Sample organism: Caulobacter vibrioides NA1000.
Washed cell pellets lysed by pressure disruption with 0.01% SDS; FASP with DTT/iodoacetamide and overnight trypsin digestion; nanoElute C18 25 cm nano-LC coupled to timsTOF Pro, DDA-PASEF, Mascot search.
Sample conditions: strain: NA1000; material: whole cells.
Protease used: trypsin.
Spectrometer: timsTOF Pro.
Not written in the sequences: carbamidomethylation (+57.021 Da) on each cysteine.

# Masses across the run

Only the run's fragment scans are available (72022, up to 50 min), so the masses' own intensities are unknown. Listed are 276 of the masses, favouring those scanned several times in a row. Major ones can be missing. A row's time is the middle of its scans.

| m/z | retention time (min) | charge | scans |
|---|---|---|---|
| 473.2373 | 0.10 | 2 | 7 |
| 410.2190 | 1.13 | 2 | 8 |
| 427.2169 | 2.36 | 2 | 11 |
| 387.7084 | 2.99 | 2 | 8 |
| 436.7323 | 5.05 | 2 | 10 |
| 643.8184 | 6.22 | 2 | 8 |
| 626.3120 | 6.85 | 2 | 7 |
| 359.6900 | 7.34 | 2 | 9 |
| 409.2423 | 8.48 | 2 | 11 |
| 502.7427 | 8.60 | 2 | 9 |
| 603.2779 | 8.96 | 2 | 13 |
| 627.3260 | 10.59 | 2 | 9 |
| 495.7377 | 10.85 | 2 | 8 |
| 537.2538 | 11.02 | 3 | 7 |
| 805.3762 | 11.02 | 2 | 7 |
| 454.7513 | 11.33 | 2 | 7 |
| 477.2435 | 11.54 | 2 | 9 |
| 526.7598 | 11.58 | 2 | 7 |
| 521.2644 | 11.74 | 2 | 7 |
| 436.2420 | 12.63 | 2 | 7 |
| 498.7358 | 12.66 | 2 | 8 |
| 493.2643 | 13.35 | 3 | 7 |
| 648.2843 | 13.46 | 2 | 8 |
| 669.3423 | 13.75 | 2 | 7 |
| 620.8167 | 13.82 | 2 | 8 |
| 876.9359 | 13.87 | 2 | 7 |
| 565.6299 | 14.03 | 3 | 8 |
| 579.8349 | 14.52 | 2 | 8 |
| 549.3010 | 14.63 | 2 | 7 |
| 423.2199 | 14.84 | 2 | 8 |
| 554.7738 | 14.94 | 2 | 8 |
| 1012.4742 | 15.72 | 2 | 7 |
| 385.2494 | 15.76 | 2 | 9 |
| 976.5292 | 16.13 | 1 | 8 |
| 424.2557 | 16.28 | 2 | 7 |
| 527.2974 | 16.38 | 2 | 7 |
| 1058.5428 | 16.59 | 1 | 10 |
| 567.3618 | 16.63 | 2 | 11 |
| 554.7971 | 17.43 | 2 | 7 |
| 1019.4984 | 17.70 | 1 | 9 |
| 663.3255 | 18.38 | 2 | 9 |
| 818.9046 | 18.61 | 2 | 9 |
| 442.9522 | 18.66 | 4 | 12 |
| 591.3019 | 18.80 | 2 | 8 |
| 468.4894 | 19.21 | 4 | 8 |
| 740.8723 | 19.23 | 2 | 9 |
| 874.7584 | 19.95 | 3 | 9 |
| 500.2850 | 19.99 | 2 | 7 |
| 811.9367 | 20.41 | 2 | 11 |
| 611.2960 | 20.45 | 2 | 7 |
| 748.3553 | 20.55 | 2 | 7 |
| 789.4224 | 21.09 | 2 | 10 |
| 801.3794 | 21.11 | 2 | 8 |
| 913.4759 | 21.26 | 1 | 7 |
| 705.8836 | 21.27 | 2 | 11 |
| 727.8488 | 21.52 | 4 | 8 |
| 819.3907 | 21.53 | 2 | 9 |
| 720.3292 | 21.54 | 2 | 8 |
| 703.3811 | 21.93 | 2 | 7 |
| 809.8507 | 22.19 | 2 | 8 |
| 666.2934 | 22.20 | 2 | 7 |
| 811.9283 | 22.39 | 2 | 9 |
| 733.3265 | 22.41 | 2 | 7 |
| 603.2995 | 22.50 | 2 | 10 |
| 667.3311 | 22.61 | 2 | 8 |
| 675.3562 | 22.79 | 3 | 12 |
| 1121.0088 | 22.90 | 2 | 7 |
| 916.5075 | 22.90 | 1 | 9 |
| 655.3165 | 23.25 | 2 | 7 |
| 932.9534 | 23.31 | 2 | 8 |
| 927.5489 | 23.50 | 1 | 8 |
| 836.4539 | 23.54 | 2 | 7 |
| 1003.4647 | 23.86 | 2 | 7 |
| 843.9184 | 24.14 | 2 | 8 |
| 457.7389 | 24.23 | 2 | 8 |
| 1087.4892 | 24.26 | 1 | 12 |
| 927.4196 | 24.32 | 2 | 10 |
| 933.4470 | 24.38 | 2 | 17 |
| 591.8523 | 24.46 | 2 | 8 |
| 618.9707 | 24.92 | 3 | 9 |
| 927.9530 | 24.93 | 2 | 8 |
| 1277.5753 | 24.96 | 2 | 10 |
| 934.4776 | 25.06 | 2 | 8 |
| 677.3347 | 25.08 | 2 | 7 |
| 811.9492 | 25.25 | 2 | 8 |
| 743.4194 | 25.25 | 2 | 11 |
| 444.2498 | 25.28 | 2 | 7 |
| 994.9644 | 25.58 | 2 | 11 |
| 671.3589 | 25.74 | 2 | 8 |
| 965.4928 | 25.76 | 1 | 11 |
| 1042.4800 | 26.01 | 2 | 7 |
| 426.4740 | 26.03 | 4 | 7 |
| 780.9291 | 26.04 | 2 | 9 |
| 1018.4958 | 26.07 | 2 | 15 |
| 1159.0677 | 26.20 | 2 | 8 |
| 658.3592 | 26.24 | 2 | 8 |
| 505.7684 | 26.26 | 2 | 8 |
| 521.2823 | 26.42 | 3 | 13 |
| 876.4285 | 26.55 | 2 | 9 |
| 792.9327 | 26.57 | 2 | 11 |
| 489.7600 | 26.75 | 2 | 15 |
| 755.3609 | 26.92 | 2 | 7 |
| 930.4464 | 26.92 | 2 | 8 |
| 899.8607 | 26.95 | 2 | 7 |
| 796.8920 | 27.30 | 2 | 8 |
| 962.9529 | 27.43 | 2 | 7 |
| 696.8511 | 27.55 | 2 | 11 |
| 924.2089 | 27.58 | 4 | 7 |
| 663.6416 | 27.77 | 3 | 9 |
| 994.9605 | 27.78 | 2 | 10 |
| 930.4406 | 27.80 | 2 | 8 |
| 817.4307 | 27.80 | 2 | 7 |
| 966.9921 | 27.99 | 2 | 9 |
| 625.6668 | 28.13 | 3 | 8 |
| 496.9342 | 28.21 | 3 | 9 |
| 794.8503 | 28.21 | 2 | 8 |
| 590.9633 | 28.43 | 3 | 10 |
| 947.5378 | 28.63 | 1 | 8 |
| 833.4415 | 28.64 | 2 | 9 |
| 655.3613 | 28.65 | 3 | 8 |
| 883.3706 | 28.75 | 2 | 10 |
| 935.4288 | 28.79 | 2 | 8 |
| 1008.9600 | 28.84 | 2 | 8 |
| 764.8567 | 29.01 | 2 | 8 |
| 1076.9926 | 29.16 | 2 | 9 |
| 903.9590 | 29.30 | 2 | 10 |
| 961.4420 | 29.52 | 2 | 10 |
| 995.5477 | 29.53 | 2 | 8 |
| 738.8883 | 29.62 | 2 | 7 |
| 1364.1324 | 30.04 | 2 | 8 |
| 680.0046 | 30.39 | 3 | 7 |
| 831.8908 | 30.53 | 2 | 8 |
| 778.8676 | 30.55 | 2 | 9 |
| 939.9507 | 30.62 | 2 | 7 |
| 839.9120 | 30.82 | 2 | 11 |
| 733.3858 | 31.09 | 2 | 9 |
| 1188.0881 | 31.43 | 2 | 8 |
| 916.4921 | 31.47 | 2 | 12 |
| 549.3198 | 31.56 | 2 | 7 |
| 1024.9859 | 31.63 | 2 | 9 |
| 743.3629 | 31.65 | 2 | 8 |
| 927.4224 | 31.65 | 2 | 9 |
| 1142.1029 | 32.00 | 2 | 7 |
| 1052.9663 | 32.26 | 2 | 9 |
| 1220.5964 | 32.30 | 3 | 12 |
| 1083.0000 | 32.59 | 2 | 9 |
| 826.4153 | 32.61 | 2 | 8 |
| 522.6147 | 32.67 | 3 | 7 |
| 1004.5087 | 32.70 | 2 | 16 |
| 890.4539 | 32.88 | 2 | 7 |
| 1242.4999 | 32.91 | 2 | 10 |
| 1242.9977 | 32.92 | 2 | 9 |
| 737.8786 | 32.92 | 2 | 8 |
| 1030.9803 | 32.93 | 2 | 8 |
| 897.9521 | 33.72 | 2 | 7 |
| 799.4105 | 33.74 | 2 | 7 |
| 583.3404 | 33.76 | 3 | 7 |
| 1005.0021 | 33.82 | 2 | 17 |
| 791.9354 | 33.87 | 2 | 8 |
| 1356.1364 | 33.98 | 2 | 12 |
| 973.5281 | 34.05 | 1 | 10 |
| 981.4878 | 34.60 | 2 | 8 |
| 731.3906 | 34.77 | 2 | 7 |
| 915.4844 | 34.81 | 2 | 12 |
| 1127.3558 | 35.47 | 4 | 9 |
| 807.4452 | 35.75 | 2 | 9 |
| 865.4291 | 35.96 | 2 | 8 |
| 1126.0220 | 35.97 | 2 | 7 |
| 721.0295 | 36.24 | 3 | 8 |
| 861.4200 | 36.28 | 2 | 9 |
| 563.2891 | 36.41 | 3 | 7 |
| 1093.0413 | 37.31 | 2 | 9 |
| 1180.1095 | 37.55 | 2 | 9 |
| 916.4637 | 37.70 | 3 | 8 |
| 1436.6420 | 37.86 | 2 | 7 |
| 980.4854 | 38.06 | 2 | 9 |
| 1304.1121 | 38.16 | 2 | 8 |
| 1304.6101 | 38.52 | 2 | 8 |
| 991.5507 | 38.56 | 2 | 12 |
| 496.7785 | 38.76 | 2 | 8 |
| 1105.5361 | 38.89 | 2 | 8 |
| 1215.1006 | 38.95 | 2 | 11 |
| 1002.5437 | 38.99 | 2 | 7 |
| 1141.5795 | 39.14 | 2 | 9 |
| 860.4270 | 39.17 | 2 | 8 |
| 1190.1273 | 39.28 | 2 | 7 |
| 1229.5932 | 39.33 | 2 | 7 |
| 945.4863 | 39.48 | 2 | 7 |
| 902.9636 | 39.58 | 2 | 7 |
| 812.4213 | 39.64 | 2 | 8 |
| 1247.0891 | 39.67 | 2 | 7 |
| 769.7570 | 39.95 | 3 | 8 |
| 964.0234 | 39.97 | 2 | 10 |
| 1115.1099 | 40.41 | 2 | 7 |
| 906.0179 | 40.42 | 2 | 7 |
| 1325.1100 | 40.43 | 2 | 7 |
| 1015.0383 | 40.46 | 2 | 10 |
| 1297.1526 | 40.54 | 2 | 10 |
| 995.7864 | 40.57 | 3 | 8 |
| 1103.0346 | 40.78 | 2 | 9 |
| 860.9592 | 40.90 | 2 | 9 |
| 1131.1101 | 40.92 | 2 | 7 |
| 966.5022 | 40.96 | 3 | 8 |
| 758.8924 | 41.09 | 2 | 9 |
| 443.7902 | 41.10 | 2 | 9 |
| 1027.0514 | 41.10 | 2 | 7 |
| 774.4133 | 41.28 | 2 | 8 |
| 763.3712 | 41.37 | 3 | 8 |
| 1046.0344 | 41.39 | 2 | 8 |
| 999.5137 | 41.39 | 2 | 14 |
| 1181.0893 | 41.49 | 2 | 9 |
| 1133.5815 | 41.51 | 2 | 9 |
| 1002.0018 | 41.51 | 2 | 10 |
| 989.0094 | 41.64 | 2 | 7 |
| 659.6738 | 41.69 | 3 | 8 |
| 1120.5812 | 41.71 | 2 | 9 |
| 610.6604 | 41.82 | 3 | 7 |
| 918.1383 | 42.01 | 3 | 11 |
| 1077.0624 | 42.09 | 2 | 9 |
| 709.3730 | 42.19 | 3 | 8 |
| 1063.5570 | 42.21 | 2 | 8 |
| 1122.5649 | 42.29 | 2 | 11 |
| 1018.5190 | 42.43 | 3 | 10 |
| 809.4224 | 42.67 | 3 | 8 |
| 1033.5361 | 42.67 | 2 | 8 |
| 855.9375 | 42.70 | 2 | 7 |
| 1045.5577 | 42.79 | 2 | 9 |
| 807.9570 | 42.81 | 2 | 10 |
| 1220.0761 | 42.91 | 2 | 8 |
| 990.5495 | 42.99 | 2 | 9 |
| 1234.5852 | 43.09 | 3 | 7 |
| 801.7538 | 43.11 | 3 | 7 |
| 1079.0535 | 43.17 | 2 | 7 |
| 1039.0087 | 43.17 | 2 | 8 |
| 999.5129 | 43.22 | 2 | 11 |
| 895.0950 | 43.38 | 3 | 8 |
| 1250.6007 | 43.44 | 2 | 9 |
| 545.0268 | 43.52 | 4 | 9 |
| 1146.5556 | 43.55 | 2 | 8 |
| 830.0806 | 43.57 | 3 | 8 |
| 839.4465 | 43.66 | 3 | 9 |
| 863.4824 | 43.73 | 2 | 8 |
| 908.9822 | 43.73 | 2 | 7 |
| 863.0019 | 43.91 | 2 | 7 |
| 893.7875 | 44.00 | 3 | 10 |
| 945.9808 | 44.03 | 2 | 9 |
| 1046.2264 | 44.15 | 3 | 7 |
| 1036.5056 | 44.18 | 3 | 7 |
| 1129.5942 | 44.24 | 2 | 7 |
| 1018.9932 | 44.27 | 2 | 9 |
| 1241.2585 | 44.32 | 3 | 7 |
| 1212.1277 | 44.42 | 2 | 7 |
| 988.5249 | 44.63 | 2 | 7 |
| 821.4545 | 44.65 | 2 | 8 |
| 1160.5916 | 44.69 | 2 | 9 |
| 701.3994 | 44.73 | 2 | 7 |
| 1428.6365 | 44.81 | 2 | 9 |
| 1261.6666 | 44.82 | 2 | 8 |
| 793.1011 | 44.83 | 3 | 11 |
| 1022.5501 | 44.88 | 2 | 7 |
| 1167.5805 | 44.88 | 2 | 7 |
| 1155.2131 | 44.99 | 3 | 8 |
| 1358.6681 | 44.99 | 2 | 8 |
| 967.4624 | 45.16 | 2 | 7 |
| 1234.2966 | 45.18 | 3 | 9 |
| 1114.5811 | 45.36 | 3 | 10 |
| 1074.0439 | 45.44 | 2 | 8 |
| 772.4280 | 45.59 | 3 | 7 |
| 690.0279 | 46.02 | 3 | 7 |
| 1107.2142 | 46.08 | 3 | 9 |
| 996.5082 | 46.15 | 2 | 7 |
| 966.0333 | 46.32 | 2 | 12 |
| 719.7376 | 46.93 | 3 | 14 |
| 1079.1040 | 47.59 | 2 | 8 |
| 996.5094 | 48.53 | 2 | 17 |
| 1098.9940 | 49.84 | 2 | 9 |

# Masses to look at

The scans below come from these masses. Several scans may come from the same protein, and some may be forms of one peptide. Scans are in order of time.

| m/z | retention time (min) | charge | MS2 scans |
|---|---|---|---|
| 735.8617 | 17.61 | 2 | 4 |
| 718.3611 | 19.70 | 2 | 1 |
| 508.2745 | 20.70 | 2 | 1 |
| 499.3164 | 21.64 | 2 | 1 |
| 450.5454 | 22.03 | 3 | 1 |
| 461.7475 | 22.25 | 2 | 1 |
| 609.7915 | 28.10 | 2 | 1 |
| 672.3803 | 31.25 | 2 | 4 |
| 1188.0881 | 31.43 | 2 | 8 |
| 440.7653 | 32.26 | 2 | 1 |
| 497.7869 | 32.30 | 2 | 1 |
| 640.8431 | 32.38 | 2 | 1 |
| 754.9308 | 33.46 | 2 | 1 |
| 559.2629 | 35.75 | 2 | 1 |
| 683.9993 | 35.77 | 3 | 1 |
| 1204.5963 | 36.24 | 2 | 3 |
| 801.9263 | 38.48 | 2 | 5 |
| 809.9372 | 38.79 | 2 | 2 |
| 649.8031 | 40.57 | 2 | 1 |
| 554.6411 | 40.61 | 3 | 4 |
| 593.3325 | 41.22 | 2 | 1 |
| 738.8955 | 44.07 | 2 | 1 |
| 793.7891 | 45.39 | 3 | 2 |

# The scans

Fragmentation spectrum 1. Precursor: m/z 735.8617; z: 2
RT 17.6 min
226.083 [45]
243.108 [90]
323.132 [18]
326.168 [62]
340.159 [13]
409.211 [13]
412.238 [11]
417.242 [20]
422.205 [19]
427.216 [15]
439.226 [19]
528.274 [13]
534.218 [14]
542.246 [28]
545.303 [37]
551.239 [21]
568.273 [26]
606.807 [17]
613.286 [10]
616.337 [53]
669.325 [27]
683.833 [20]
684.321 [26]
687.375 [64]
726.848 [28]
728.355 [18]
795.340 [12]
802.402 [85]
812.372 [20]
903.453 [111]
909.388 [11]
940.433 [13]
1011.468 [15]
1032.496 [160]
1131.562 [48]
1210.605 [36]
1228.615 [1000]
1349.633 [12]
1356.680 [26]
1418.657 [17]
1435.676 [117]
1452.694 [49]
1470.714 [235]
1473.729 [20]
Peptide call: NQPVETDAAQQAAK
Assignment confidence: 99%
Runners-up: none close
Source protein: Uncharacterized protein (CCNA_03515, A0A0H3CCG4)
Peak labels:
226.083 → b2-17
243.108 → b2
323.132 → b3-17
326.168 → internal-PVE
340.159 → b3
417.242 → y4
422.205 → b4-17
427.216 → internal-PVET
439.226 → b4
528.274 → y5-17
542.246 → internal-PVETD
545.303 → y5
551.239 → b5-17
568.273 → b5
613.286 → internal-PVETDA
616.337 → y6
669.325 → b6
687.375 → y7
726.848 → parent-18^2
802.402 → y8
903.453 → y9
909.388 → b9-17
1032.496 → y10
1131.562 → y11
1210.605 → y12-18
1228.615 → y12
1356.680 → y13
1470.714 → parent

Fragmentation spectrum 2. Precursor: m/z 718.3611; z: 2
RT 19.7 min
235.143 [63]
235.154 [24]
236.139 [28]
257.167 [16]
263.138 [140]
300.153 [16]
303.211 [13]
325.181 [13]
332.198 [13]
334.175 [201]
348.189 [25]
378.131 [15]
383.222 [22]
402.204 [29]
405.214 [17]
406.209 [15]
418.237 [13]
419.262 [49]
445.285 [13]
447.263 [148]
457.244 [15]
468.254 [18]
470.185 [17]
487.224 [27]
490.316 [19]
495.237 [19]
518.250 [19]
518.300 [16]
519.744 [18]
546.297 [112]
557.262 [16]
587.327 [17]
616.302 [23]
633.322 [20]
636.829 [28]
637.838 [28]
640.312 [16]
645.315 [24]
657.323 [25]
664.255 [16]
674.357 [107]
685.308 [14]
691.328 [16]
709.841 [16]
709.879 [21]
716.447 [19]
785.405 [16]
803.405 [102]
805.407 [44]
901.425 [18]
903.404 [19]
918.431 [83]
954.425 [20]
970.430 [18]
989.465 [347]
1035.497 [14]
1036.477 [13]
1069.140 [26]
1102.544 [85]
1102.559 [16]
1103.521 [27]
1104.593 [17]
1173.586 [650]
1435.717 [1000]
Peptide call: YVALADEQGADRK
Assignment confidence: 99%
Runners-up: none close
Source protein: Methylmalonyl-CoA mutase MeaA-like protein (CCNA_03177, A0A0H3CCK3)
Peak labels:
235.143 → a2
263.138 → b2
300.153 → internal-LAD
303.211 → y2
334.175 → b3
402.204 → y7^2
418.237 → y3
419.262 → a4
447.263 → b4
495.237 → y9^2
518.300 → b5
546.297 → y5
633.322 → b6
636.829 → y12^2
645.315 → b12^2
657.323 → y6-17
674.357 → y6
709.841 → parent-17^2
785.405 → y7-18
803.405 → y7
918.431 → y8
989.465 → y9
1102.544 → y10
1173.586 → y11
1435.717 → parent

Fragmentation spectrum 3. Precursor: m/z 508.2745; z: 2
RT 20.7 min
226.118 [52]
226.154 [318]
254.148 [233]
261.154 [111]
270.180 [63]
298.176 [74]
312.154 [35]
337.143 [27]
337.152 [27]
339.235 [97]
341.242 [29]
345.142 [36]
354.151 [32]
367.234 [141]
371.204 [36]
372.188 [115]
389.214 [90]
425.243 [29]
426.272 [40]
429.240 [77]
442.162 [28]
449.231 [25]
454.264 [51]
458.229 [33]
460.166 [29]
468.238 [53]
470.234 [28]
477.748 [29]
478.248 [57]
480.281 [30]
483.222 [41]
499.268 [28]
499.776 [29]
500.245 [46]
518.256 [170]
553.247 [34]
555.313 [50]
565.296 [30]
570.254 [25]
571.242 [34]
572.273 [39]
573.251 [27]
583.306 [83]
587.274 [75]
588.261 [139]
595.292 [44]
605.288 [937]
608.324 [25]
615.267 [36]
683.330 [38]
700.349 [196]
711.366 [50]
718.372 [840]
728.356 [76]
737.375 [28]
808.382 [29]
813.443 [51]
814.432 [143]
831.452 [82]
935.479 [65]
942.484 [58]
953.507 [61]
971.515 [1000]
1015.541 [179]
Peptide call: T[-18.0106]TLLSEQNK
Assignment confidence: 45%
Runners-up: TT[-18.0106]LLSEQNK, probability 40%
These differ only in where the modification sits.
Source protein: Large ribosomal subunit protein uL23 (rplW, B8H4D6)
Peak labels for the leading candidate:
261.154 → y2
270.180 → a3
298.176 → b3
345.142 → internal-SEQ
371.204 → y3-18
372.188 → y3-17
389.214 → y3
480.281 → b5-18
499.268 → parent-18^2
500.245 → y4-18
518.256 → y4
587.274 → y5-18
588.261 → y5-17
605.288 → y5
718.372 → y6
737.375 → b7-18
813.443 → y7-18
814.432 → y7-17
831.452 → y7
1015.541 → parent

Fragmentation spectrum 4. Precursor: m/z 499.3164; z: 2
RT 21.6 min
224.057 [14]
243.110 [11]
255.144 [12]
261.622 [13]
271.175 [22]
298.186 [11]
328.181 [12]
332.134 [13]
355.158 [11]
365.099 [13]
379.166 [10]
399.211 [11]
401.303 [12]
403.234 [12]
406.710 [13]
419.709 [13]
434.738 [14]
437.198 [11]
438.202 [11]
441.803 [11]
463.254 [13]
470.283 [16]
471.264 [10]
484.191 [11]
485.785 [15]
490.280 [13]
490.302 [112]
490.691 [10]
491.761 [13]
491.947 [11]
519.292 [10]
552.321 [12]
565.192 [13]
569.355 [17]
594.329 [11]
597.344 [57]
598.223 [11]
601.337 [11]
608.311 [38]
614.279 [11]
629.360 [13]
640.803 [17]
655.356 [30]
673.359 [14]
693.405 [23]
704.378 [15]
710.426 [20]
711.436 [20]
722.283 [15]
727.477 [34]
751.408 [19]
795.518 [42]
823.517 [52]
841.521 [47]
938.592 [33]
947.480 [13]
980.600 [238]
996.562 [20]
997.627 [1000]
Peptide call: RNQVVIIR
Assignment confidence: 98%
Runners-up: none close
Source protein: Polysaccharide secretin protein hfsD (hfsD, A0A0H3C9A5)
Peak labels:
271.175 → y2-17
399.211 → b3
490.302 → parent-18^2
597.344 → b5
693.405 → b6-17
710.426 → b6
727.477 → y6
795.518 → a7
823.517 → b7
841.521 → y7
997.627 → parent

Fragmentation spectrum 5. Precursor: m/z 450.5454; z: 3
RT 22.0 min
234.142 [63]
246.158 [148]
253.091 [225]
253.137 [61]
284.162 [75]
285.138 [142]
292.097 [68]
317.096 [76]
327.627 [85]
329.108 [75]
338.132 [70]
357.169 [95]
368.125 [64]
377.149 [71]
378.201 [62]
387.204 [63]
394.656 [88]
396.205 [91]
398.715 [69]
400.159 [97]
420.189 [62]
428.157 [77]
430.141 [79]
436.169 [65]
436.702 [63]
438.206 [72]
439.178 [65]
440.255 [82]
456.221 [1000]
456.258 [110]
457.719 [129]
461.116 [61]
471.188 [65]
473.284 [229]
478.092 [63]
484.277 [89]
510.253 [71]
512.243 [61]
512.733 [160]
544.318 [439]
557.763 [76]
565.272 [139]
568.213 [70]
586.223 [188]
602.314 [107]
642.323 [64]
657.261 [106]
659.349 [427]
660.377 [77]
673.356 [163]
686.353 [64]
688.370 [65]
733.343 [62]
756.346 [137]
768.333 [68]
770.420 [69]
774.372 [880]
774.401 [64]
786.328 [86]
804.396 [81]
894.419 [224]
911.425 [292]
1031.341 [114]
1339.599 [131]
Peptide call: GYAFHDDAQVAR
Assignment confidence: 99%
Runners-up: none close
Source protein: Endodeoxyribonuclease RusA (rusA, A0A0H3C8F8)
Peak labels:
246.158 → y2
253.091 → internal-HD
394.656 → b7-18^2
400.159 → internal-FHD
439.178 → b8^2
456.221 → y8^2
456.258 → y4-17
473.284 → y4
544.318 → y5
565.272 → y10^2
642.323 → y6-17
659.349 → y6
774.372 → y7
894.419 → y8-17
911.425 → y8

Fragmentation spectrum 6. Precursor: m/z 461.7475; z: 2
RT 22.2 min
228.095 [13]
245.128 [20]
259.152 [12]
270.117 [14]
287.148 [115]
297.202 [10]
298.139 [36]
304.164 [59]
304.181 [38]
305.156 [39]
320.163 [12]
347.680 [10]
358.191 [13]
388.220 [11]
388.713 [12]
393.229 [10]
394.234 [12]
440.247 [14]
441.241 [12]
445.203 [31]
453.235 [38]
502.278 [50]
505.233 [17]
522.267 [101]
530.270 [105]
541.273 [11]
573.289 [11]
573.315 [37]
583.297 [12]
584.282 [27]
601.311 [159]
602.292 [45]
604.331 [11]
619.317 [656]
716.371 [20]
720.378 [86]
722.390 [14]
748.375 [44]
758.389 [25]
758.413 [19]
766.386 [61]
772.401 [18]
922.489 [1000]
Peptide call: FRPEAFR
Assignment confidence: 99%
Runners-up: none close
Source protein: Diacylglycerol kinase related protein (CCNA_03670, A0A0H3CCS9)
Peak labels:
287.148 → b2-17
298.139 → internal-PEA
304.181 → b2
305.156 → y2-17
388.220 → y6^2
393.229 → y3
453.235 → parent-17^2
502.278 → a4
505.233 → y4-17
522.267 → y4
530.270 → b4
573.315 → a5
583.297 → b5-18
584.282 → b5-17
601.311 → b5
602.292 → y5-17
619.317 → y5
748.375 → b6
758.389 → y6-17
922.489 → parent

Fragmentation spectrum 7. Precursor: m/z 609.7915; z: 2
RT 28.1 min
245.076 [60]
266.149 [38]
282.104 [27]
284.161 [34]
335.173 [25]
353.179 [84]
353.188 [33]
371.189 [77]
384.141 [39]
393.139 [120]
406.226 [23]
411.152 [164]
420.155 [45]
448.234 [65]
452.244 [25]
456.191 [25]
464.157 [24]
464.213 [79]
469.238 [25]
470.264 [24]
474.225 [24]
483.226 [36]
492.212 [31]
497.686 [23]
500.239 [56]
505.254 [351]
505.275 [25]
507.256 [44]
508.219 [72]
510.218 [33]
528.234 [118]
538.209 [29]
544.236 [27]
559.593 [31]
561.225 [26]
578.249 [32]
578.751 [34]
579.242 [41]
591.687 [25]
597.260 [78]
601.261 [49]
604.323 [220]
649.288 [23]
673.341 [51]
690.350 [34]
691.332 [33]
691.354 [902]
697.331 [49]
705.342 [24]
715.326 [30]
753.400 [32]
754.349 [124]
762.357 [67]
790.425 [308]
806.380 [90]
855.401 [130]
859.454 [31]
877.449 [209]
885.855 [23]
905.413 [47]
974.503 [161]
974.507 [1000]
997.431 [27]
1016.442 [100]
Peptide call: EDPSVSVGLCR
Assignment confidence: 99%
Runners-up: none close
Source protein: Diacylglycerol kinase related protein (CCNA_03670, A0A0H3CCS9)
Peak labels:
245.076 → b2
266.149 → internal-PSV-18
284.161 → internal-PSV
371.189 → internal-PSVS
411.152 → b4-18
448.234 → y3
505.254 → y4
510.218 → b5-18
528.234 → b5
604.323 → y5
673.341 → y6-18
691.354 → y6
790.425 → y7
859.454 → y8-18
877.449 → y8
974.507 → y9

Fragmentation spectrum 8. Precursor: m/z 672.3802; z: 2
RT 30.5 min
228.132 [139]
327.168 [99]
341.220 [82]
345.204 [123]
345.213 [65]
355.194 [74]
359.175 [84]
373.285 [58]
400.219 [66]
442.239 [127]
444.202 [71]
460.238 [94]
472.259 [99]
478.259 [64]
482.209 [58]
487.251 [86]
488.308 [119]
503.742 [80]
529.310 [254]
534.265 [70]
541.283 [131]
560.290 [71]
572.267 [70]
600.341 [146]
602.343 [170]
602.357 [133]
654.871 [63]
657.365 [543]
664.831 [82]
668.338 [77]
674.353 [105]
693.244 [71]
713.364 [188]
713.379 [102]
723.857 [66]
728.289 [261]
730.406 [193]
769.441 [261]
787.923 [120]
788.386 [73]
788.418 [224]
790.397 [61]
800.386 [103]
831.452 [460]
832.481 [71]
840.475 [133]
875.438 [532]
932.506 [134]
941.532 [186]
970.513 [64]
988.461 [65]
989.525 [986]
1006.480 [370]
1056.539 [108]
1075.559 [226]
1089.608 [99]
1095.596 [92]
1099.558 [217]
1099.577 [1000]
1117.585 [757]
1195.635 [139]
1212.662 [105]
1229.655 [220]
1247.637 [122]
Peptide call: LLQGTTQNDLIK
Assignment confidence: 99%
Runners-up: none close
Source protein: Methylmalonyl-CoA mutase MeaA-like protein (CCNA_03177, A0A0H3CCK3)
Peak labels:
373.285 → y3
400.219 → internal-LQGT
488.308 → y4
602.357 → y5
713.379 → y6-17
730.406 → y6
831.452 → y7
932.506 → y8
989.525 → y9
1099.577 → y10-18
1117.585 → y10
1212.662 → y11-18

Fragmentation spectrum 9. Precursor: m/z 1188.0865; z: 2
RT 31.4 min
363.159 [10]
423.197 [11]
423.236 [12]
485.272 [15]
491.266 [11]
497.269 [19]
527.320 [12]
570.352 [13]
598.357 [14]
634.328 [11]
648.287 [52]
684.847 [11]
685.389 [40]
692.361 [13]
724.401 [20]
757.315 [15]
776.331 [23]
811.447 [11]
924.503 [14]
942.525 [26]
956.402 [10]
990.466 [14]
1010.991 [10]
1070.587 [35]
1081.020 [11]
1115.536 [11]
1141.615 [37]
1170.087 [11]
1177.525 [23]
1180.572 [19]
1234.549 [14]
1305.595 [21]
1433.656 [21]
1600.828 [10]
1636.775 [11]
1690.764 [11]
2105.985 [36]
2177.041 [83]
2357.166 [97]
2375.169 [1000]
Peptide call: VVASGALSGSLGAAGSTNVQDEEQK
Assignment confidence: 90%
Runners-up: none close
Source protein: Fructose-1,6-bisphosphatase class 1 (fbp, Q9A8G9)
Peak labels:
485.272 → b6
598.357 → b7
648.287 → y5
685.389 → b8
724.401 → b9-18
776.331 → y6
811.447 → b10-18
924.503 → b11-18
942.525 → b11
1070.587 → b13
1141.615 → b14
1177.525 → y10
1234.549 → y11
1305.595 → y12
1433.656 → y14
1690.764 → y17
2105.985 → y22
2177.041 → y23
2375.169 → parent

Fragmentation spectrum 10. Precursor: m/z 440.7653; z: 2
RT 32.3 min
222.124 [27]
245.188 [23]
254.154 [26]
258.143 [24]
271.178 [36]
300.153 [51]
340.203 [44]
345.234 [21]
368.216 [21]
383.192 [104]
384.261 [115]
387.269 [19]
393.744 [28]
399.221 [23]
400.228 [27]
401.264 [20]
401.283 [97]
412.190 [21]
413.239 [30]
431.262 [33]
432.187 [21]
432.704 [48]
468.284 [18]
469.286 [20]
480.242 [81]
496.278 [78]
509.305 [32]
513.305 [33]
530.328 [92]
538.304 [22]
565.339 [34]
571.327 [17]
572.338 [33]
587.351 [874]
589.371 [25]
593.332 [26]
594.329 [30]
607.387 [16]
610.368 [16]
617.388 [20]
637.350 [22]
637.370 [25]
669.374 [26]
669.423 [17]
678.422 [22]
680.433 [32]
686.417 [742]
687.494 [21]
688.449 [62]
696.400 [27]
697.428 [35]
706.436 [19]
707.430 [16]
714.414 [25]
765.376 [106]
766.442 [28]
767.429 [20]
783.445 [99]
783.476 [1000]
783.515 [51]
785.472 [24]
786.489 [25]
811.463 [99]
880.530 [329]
Peptide call: PPVGELLR
Assignment confidence: 99%
Runners-up: none close
Source protein: Hot dog superfamily protein (CCNA_00216, A0A0H3C5E6)
Peak labels:
271.178 → y2-17
300.153 → internal-GEL
383.192 → internal-PVGE
384.261 → y3-17
399.221 → internal-VGEL
401.283 → y3
413.239 → internal-GELL
480.242 → b5
496.278 → internal-PVGEL
513.305 → y4-17
530.328 → y4
587.351 → y5
593.332 → b6
686.417 → y6
766.442 → y7-17
783.476 → y7

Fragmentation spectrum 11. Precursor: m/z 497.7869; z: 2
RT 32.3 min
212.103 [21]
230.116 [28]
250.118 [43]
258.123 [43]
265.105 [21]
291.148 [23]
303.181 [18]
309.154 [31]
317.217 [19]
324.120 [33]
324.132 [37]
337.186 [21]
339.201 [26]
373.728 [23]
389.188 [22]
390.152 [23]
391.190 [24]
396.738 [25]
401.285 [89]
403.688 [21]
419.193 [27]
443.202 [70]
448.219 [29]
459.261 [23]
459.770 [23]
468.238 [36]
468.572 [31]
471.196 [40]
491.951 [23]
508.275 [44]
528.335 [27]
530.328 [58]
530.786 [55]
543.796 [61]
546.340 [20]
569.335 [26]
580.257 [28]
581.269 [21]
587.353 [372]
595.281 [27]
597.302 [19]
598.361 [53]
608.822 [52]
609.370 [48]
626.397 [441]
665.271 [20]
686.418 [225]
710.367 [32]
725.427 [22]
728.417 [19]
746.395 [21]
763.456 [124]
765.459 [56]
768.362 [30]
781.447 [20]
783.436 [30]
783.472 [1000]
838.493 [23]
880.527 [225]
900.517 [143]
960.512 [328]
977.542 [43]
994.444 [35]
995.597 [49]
Compared with scan 10, this peptide measures about 114.04 Da heavier. The peaks in common include scan 10's y3, y4, y5, y6 and y7.
Peptide call: NPPVGELLR
Assignment confidence: 99%
Runners-up: none close
Source protein: Hot dog superfamily protein (CCNA_00216, A0A0H3C5E6)
Peak labels:
212.103 → b2
291.148 → b3-18
309.154 → b3
391.190 → b4-17
401.285 → y3
448.219 → b5-17
530.328 → y4
569.335 → y5-18
587.353 → y5
686.418 → y6
765.459 → y7-18
783.472 → y7
880.527 → y8

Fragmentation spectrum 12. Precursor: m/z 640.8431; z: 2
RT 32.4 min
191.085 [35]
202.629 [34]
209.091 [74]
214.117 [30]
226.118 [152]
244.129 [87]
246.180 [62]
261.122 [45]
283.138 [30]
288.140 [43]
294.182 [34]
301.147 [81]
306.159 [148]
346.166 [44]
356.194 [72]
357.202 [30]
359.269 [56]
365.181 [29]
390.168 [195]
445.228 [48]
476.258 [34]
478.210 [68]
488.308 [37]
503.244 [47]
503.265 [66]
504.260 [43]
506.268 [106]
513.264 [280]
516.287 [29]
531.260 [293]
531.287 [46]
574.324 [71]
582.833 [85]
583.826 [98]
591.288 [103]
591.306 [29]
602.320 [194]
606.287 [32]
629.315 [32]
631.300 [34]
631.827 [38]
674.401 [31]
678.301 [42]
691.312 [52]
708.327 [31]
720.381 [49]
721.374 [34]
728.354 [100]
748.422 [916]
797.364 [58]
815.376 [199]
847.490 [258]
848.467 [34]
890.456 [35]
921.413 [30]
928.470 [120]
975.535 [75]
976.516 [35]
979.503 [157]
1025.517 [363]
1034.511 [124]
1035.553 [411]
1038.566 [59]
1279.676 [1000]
Peptide call: VGVPISHLGDMR
Assignment confidence: 99%
Runners-up: none close
Source protein: Methylmalonyl-CoA mutase MeaA-like protein (CCNA_03177, A0A0H3CCK3)
Peak labels:
306.159 → y2
478.210 → y4
504.260 → y9-18^2
513.264 → y9^2
591.288 → y5
591.306 → y11^2
631.827 → parent-18^2
728.354 → y6
797.364 → y7-18
815.376 → y7
928.470 → y8
975.535 → b10
1025.517 → y9
Further peaks fit a co-eluting peptide: DKGMVPYEIVK (2+), giving b2 244.129, y2 246.180, y4 488.308, b5 531.260, y6 748.422, y7 847.490, y9 1035.553

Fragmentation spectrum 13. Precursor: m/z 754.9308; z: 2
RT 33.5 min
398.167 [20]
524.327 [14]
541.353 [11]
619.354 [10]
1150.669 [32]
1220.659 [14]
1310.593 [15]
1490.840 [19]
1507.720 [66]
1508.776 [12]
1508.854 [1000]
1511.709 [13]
Peptide call: GLTSPGGADLVPLRR
Assignment confidence: 60%
Runners-up: none close
Source protein: Polysaccharide secretin protein hfsD (hfsD, A0A0H3C9A5), if the peptide is right
Peak labels:
524.327 → y4-17
541.353 → y4
619.354 → y12^2
1150.669 → y11
1220.659 → y12-17
1508.854 → parent

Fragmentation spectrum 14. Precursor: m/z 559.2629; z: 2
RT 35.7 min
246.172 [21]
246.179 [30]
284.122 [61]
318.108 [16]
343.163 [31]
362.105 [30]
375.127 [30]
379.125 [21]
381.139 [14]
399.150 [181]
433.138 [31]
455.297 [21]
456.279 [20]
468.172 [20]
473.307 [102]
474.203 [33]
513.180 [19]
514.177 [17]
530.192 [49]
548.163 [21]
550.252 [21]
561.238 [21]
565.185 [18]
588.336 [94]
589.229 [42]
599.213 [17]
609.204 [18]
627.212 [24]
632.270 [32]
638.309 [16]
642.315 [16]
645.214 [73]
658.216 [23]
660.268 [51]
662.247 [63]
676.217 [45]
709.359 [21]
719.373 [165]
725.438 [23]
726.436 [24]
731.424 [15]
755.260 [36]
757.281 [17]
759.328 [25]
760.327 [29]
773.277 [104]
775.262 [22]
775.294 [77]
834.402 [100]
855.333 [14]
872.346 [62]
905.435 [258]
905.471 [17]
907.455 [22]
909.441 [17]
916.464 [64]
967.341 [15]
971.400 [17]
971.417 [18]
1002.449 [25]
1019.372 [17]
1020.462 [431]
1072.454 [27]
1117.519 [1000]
Peptide call: no confident match

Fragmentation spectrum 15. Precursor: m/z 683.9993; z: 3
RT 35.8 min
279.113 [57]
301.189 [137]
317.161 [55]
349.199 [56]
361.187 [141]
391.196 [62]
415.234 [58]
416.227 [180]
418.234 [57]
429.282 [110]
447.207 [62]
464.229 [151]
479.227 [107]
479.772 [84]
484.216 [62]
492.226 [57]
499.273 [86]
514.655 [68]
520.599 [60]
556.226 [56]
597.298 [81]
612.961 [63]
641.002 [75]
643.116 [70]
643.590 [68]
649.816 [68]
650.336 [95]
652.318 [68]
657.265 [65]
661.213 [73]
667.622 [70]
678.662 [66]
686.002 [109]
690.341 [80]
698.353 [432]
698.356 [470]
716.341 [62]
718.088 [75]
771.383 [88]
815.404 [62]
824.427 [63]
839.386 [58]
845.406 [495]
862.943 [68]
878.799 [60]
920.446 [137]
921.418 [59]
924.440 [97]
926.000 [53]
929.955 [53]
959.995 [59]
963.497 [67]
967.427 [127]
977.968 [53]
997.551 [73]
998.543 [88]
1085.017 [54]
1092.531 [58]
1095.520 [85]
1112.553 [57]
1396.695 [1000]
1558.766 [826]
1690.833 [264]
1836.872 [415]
Peptide call: GGVFMYPWDAREPDKPGK
Assignment confidence: 99%
Runners-up: none close
Source protein: Fructose-1,6-bisphosphatase class 1 (fbp, Q9A8G9)
Peak labels:
301.189 → y3
361.187 → b4
429.282 → y4
464.229 → a5
492.226 → b5
499.273 → y9^2
612.961 → y15^3
698.356 → y12^2
771.383 → y13-17^2
845.406 → y14^2
997.551 → y9
1112.553 → y10
1558.766 → y13
1836.872 → y15

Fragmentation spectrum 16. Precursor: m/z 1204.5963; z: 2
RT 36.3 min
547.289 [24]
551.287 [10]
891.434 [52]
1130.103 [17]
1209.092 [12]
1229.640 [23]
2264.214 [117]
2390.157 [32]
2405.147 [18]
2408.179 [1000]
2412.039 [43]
Peptide call: YGVQVNSLGLTEQQPENNVYR
Assignment confidence: 60%
Runners-up: none close
Source protein: Methylmalonyl-CoA mutase MeaA-like protein (CCNA_03177, A0A0H3CCK3), if the peptide is right
Peak labels:
547.289 → b5
551.287 → y4
891.434 → y7
2408.179 → parent

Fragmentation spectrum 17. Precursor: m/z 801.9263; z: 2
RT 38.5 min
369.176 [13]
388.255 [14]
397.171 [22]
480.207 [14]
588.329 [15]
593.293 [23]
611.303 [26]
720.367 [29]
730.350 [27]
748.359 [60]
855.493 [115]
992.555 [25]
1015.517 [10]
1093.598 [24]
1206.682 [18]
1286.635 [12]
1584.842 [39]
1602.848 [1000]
Peptide call: no confident match

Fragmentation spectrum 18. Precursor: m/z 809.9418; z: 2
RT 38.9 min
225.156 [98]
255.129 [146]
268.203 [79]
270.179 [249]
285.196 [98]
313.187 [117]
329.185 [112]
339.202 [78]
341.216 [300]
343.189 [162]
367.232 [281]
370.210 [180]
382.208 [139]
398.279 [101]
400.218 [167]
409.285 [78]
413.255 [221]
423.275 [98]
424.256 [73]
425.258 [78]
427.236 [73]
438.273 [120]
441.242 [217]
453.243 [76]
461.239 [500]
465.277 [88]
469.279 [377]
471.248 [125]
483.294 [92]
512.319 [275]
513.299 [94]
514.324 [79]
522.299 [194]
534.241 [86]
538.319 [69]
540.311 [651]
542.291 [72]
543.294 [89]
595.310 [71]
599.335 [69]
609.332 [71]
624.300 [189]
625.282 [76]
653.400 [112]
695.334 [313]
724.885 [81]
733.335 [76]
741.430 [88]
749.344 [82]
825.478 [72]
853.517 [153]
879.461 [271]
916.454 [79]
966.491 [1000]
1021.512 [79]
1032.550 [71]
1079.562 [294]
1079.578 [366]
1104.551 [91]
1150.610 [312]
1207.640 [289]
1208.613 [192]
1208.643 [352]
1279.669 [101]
Peptide call: GLVAAGAISAIAYDQAK
Assignment confidence: 99%
Runners-up: none close
Source protein: Periplasmic multidrug efflux lipoprotein (CCNA_01865, A0A0H3C8Z7)
Peak labels:
270.179 → b3
313.187 → internal-AGAI
329.185 → y3-17
341.216 → b4
461.239 → y4
469.279 → b6
512.319 → a7
522.299 → b7-18
540.311 → b7
595.310 → y12-18^2
624.300 → y5
653.400 → b8
695.334 → y6
724.885 → y15^2
879.461 → y8
966.491 → y9
1079.578 → y10
1150.610 → y11
1207.640 → y12
1208.643 → y12 iso1

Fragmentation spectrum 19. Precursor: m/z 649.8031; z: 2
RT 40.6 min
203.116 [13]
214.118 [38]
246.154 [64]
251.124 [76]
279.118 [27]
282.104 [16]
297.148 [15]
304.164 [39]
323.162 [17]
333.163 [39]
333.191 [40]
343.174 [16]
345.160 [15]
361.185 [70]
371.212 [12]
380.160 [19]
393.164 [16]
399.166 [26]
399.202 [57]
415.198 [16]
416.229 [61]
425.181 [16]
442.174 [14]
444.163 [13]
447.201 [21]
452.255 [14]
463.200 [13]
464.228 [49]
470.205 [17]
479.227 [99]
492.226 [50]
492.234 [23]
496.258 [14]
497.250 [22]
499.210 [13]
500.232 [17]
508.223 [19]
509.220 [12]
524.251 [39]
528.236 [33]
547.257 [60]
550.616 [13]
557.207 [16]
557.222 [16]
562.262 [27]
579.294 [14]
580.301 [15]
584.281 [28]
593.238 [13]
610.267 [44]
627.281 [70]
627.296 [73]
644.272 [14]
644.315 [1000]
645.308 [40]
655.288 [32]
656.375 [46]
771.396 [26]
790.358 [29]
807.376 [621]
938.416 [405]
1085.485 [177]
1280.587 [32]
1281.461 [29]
Against scan 15, the neutral mass is about 751.38 Da lighter. Recurring here: scan 15's b4 and b5. Shifted by that mass: scan 15's y13 to 807.376 (y6 here), y15 to 1085.485 (y8 here).
Peptide call: GGVFMYPWDAR
Assignment confidence: 99%
Runners-up: none close
Source protein: Fructose-1,6-bisphosphatase class 1 (fbp, Q9A8G9)
Peak labels:
214.118 → b3
246.154 → y2
304.164 → internal-GVF
333.191 → a4
343.174 → b4-18
361.185 → b4
399.166 → internal-PWD
442.174 → internal-FMY
447.201 → internal-YPW
464.228 → a5
470.205 → internal-PWDA
492.226 → b5
547.257 → y4
627.281 → y5-17
627.296 → a6
644.315 → y5
655.288 → b6
790.358 → y6-17
807.376 → y6
938.416 → b8
1085.485 → y8

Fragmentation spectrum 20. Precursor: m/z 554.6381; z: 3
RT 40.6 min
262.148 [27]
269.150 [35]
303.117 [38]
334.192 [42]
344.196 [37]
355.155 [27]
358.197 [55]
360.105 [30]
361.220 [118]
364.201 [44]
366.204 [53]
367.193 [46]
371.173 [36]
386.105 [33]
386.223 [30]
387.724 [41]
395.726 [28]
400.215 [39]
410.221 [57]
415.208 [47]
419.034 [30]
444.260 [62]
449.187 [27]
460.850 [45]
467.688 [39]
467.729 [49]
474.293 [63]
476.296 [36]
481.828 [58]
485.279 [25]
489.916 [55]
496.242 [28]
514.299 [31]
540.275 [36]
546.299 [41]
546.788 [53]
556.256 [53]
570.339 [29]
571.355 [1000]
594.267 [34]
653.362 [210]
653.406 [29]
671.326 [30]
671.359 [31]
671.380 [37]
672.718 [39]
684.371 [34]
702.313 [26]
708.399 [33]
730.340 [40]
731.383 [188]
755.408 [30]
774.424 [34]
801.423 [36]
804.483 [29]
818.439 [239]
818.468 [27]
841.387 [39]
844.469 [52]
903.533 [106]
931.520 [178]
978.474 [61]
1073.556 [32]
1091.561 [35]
Peptide call: GKAEALTFLCPLVSR
Assignment confidence: 99%
Runners-up: none close
Source protein: Diacylglycerol kinase related protein (CCNA_03670, A0A0H3CCS9)
Peak labels:
262.148 → y2
344.196 → y3-17
361.220 → y3
366.204 → y6^2
371.173 → internal-LCP
400.215 → internal-KAEA
546.788 → y9^2
571.355 → y5
653.362 → b7-18
671.380 → b7
731.383 → y6
801.423 → b8-17
818.439 → b8
844.469 → y7
903.533 → a9
931.520 → b9
1073.556 → b10-18
1091.561 → b10

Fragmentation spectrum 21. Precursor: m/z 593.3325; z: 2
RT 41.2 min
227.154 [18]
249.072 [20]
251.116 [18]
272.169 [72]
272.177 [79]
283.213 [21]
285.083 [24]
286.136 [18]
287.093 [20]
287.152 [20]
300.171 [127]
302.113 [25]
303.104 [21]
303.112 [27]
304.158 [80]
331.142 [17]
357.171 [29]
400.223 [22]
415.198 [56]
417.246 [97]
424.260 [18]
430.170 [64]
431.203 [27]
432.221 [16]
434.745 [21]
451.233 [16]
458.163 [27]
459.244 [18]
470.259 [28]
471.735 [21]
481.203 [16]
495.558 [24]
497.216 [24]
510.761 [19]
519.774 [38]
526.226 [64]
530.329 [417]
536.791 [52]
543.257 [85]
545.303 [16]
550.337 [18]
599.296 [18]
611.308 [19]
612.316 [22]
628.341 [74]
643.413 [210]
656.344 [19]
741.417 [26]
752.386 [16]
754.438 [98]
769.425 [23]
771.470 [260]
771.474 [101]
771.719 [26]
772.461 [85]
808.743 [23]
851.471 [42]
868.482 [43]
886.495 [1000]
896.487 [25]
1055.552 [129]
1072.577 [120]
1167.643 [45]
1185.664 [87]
Peptide call: LWDQILLER
Assignment confidence: 99%
Runners-up: none close
Source protein: Methylmalonyl-CoA mutase MeaA-like protein (CCNA_03177, A0A0H3CCK3)
Peak labels:
272.177 → a2
300.171 → b2
302.113 → internal-WD
304.158 → y2
400.223 → y3-17
415.198 → b3
417.246 → y3
430.170 → internal-WDQ
434.745 → y7-18^2
470.259 → internal-DQIL
526.226 → b4-17
530.329 → y4
536.791 → y8^2
543.257 → b4
628.341 → a5
643.413 → y5
656.344 → b5
754.438 → y6-17
769.425 → b6
771.474 → y6
868.482 → y7-18
886.495 → y7
1055.552 → y8-17
1072.577 → y8
1185.664 → parent

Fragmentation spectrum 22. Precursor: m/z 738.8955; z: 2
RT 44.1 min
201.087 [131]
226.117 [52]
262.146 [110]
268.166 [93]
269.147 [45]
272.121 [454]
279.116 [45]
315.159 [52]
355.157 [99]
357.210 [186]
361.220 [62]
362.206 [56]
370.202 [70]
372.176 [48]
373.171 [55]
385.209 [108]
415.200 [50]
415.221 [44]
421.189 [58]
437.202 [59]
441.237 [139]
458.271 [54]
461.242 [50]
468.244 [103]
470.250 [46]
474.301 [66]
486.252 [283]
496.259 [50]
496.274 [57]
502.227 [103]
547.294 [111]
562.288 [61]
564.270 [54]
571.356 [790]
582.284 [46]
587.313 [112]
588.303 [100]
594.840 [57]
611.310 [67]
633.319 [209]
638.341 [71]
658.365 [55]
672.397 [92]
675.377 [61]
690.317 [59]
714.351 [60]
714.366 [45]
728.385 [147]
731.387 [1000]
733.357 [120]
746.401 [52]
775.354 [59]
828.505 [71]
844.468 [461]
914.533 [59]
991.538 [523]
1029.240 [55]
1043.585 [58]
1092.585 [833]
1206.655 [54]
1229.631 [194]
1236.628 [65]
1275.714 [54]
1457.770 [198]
Against scan 20, the neutral mass is about 185.12 Da lighter. Shared peaks include that scan's y2, y3, y5, y6 and y7. Shifted by that mass: that scan's b7 to 486.252 (b5 here), b8 to 633.319 (b6 here), b9 to 746.401 (b7 here).
Peptide call: AEALTFLCPLVSR
Assignment confidence: 99%
Runners-up: none close
Source protein: Diacylglycerol kinase related protein (CCNA_03670, A0A0H3CCS9)
Peak labels:
201.087 → b2
262.146 → y2
272.121 → b3
357.210 → a4
361.220 → y3
362.206 → internal-LTF
385.209 → b4
415.221 → internal-EALT
421.189 → internal-FLC
468.244 → b5-18
474.301 → y4
486.252 → b5
496.274 → y8^2
571.356 → y5
633.319 → b6
714.366 → y6-17
728.385 → b7-18
731.387 → y6
746.401 → b7
844.468 → y7
991.538 → y8
1092.585 → y9

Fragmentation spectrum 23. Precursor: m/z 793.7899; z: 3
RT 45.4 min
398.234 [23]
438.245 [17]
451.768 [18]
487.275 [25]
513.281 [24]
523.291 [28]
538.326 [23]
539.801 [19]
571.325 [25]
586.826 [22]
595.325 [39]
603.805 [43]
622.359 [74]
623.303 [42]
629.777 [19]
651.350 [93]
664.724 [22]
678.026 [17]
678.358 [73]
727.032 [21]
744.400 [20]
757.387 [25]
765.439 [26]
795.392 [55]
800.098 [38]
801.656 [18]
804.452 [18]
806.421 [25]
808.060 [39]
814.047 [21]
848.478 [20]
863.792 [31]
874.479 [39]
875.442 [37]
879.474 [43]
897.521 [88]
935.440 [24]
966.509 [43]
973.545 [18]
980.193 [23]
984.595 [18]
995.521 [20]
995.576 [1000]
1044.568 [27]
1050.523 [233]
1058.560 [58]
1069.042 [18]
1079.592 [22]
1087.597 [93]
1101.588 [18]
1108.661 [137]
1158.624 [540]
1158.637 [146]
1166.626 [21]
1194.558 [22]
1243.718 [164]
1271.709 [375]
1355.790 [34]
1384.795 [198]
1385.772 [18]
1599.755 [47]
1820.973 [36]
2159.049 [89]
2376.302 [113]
Peptide call: AEGLGHIPVVAGGIIPPEDALILK
Assignment confidence: 90%
Runners-up: none close
Source protein: Methylmalonyl-CoA mutase MeaA-like protein (CCNA_03177, A0A0H3CCK3)
Peak labels:
487.275 → b10^2
623.303 → internal-PPEDAL
678.358 → b7
874.479 → b9
973.545 → b10
995.576 → y9
1108.661 → y10
1158.624 → b13
1243.718 → a14
1271.709 → b14
1384.795 → b15

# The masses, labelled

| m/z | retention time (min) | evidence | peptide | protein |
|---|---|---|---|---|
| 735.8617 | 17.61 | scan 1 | NQPVETDAAQQAAK | Uncharacterized protein (A0A0H3CCG4) |
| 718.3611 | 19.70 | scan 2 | YVALADEQGADRK | Methylmalonyl-CoA mutase MeaA-like protein (A0A0H3CCK3) |
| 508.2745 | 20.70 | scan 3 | T[-18.0106]TLLSEQNK (site uncertain) | rplW |
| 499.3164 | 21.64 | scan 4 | RNQVVIIR | hfsD |
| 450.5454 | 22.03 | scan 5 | GYAFHDDAQVAR | rusA |
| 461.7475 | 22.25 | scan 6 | FRPEAFR | Diacylglycerol kinase related protein (A0A0H3CCS9) |
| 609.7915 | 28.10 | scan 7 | EDPSVSVGLCR | Diacylglycerol kinase related protein (A0A0H3CCS9) |
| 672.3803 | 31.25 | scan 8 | LLQGTTQNDLIK | Methylmalonyl-CoA mutase MeaA-like protein (A0A0H3CCK3) |
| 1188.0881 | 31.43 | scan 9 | VVASGALSGSLGAAGSTNVQDEEQK | fbp |
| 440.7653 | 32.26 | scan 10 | PPVGELLR | Hot dog superfamily protein (A0A0H3C5E6) |
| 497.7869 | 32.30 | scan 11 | NPPVGELLR | Hot dog superfamily protein (A0A0H3C5E6) |
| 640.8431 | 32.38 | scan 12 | VGVPISHLGDMR | Methylmalonyl-CoA mutase MeaA-like protein (A0A0H3CCK3) |
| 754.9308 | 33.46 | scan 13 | GLTSPGGADLVPLRR (uncertain) | hfsD, if the peptide is right |
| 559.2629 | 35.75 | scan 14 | no label | - |
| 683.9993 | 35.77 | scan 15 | GGVFMYPWDAREPDKPGK | fbp |
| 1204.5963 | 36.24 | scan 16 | YGVQVNSLGLTEQQPENNVYR (uncertain) | Methylmalonyl-CoA mutase MeaA-like protein (A0A0H3CCK3), if the peptide is right |
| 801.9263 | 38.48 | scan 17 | no label | - |
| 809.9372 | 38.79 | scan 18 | GLVAAGAISAIAYDQAK | Periplasmic multidrug efflux lipoprotein (A0A0H3C8Z7) |
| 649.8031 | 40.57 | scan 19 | GGVFMYPWDAR | fbp |
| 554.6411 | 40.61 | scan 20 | GKAEALTFLCPLVSR | Diacylglycerol kinase related protein (A0A0H3CCS9) |
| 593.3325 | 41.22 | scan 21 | LWDQILLER | Methylmalonyl-CoA mutase MeaA-like protein (A0A0H3CCK3) |
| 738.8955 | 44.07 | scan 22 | AEALTFLCPLVSR | Diacylglycerol kinase related protein (A0A0H3CCS9) |
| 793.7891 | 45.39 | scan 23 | AEGLGHIPVVAGGIIPPEDALILK | Methylmalonyl-CoA mutase MeaA-like protein (A0A0H3CCK3) |

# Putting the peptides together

- Scans 2, 8, 12, 21 and 23: 5 peptides of Methylmalonyl-CoA mutase MeaA-like protein (CCNA_03177, A0A0H3CCK3). These scans cover residues 69-80, 108-132, 241-249 and 605-628 of its 662 residues. Scan 16 may belong here too.
- Scans 6, 7, 20 and 22: 4 peptides of Diacylglycerol kinase related protein (CCNA_03670, A0A0H3CCS9). These scans cover residues 182-196, 232-242 and 271-277 of its 284 residues.
- Scans 9, 15 and 19: 3 peptides of Fructose-1,6-bisphosphatase class 1 (fbp, Q9A8G9). These scans cover residues 48-72 and 259-276 of its 336 residues.
- Scans 10 and 11: 2 peptides of Hot dog superfamily protein (CCNA_00216, A0A0H3C5E6). These scans cover residues 79-87 of its 130 residues.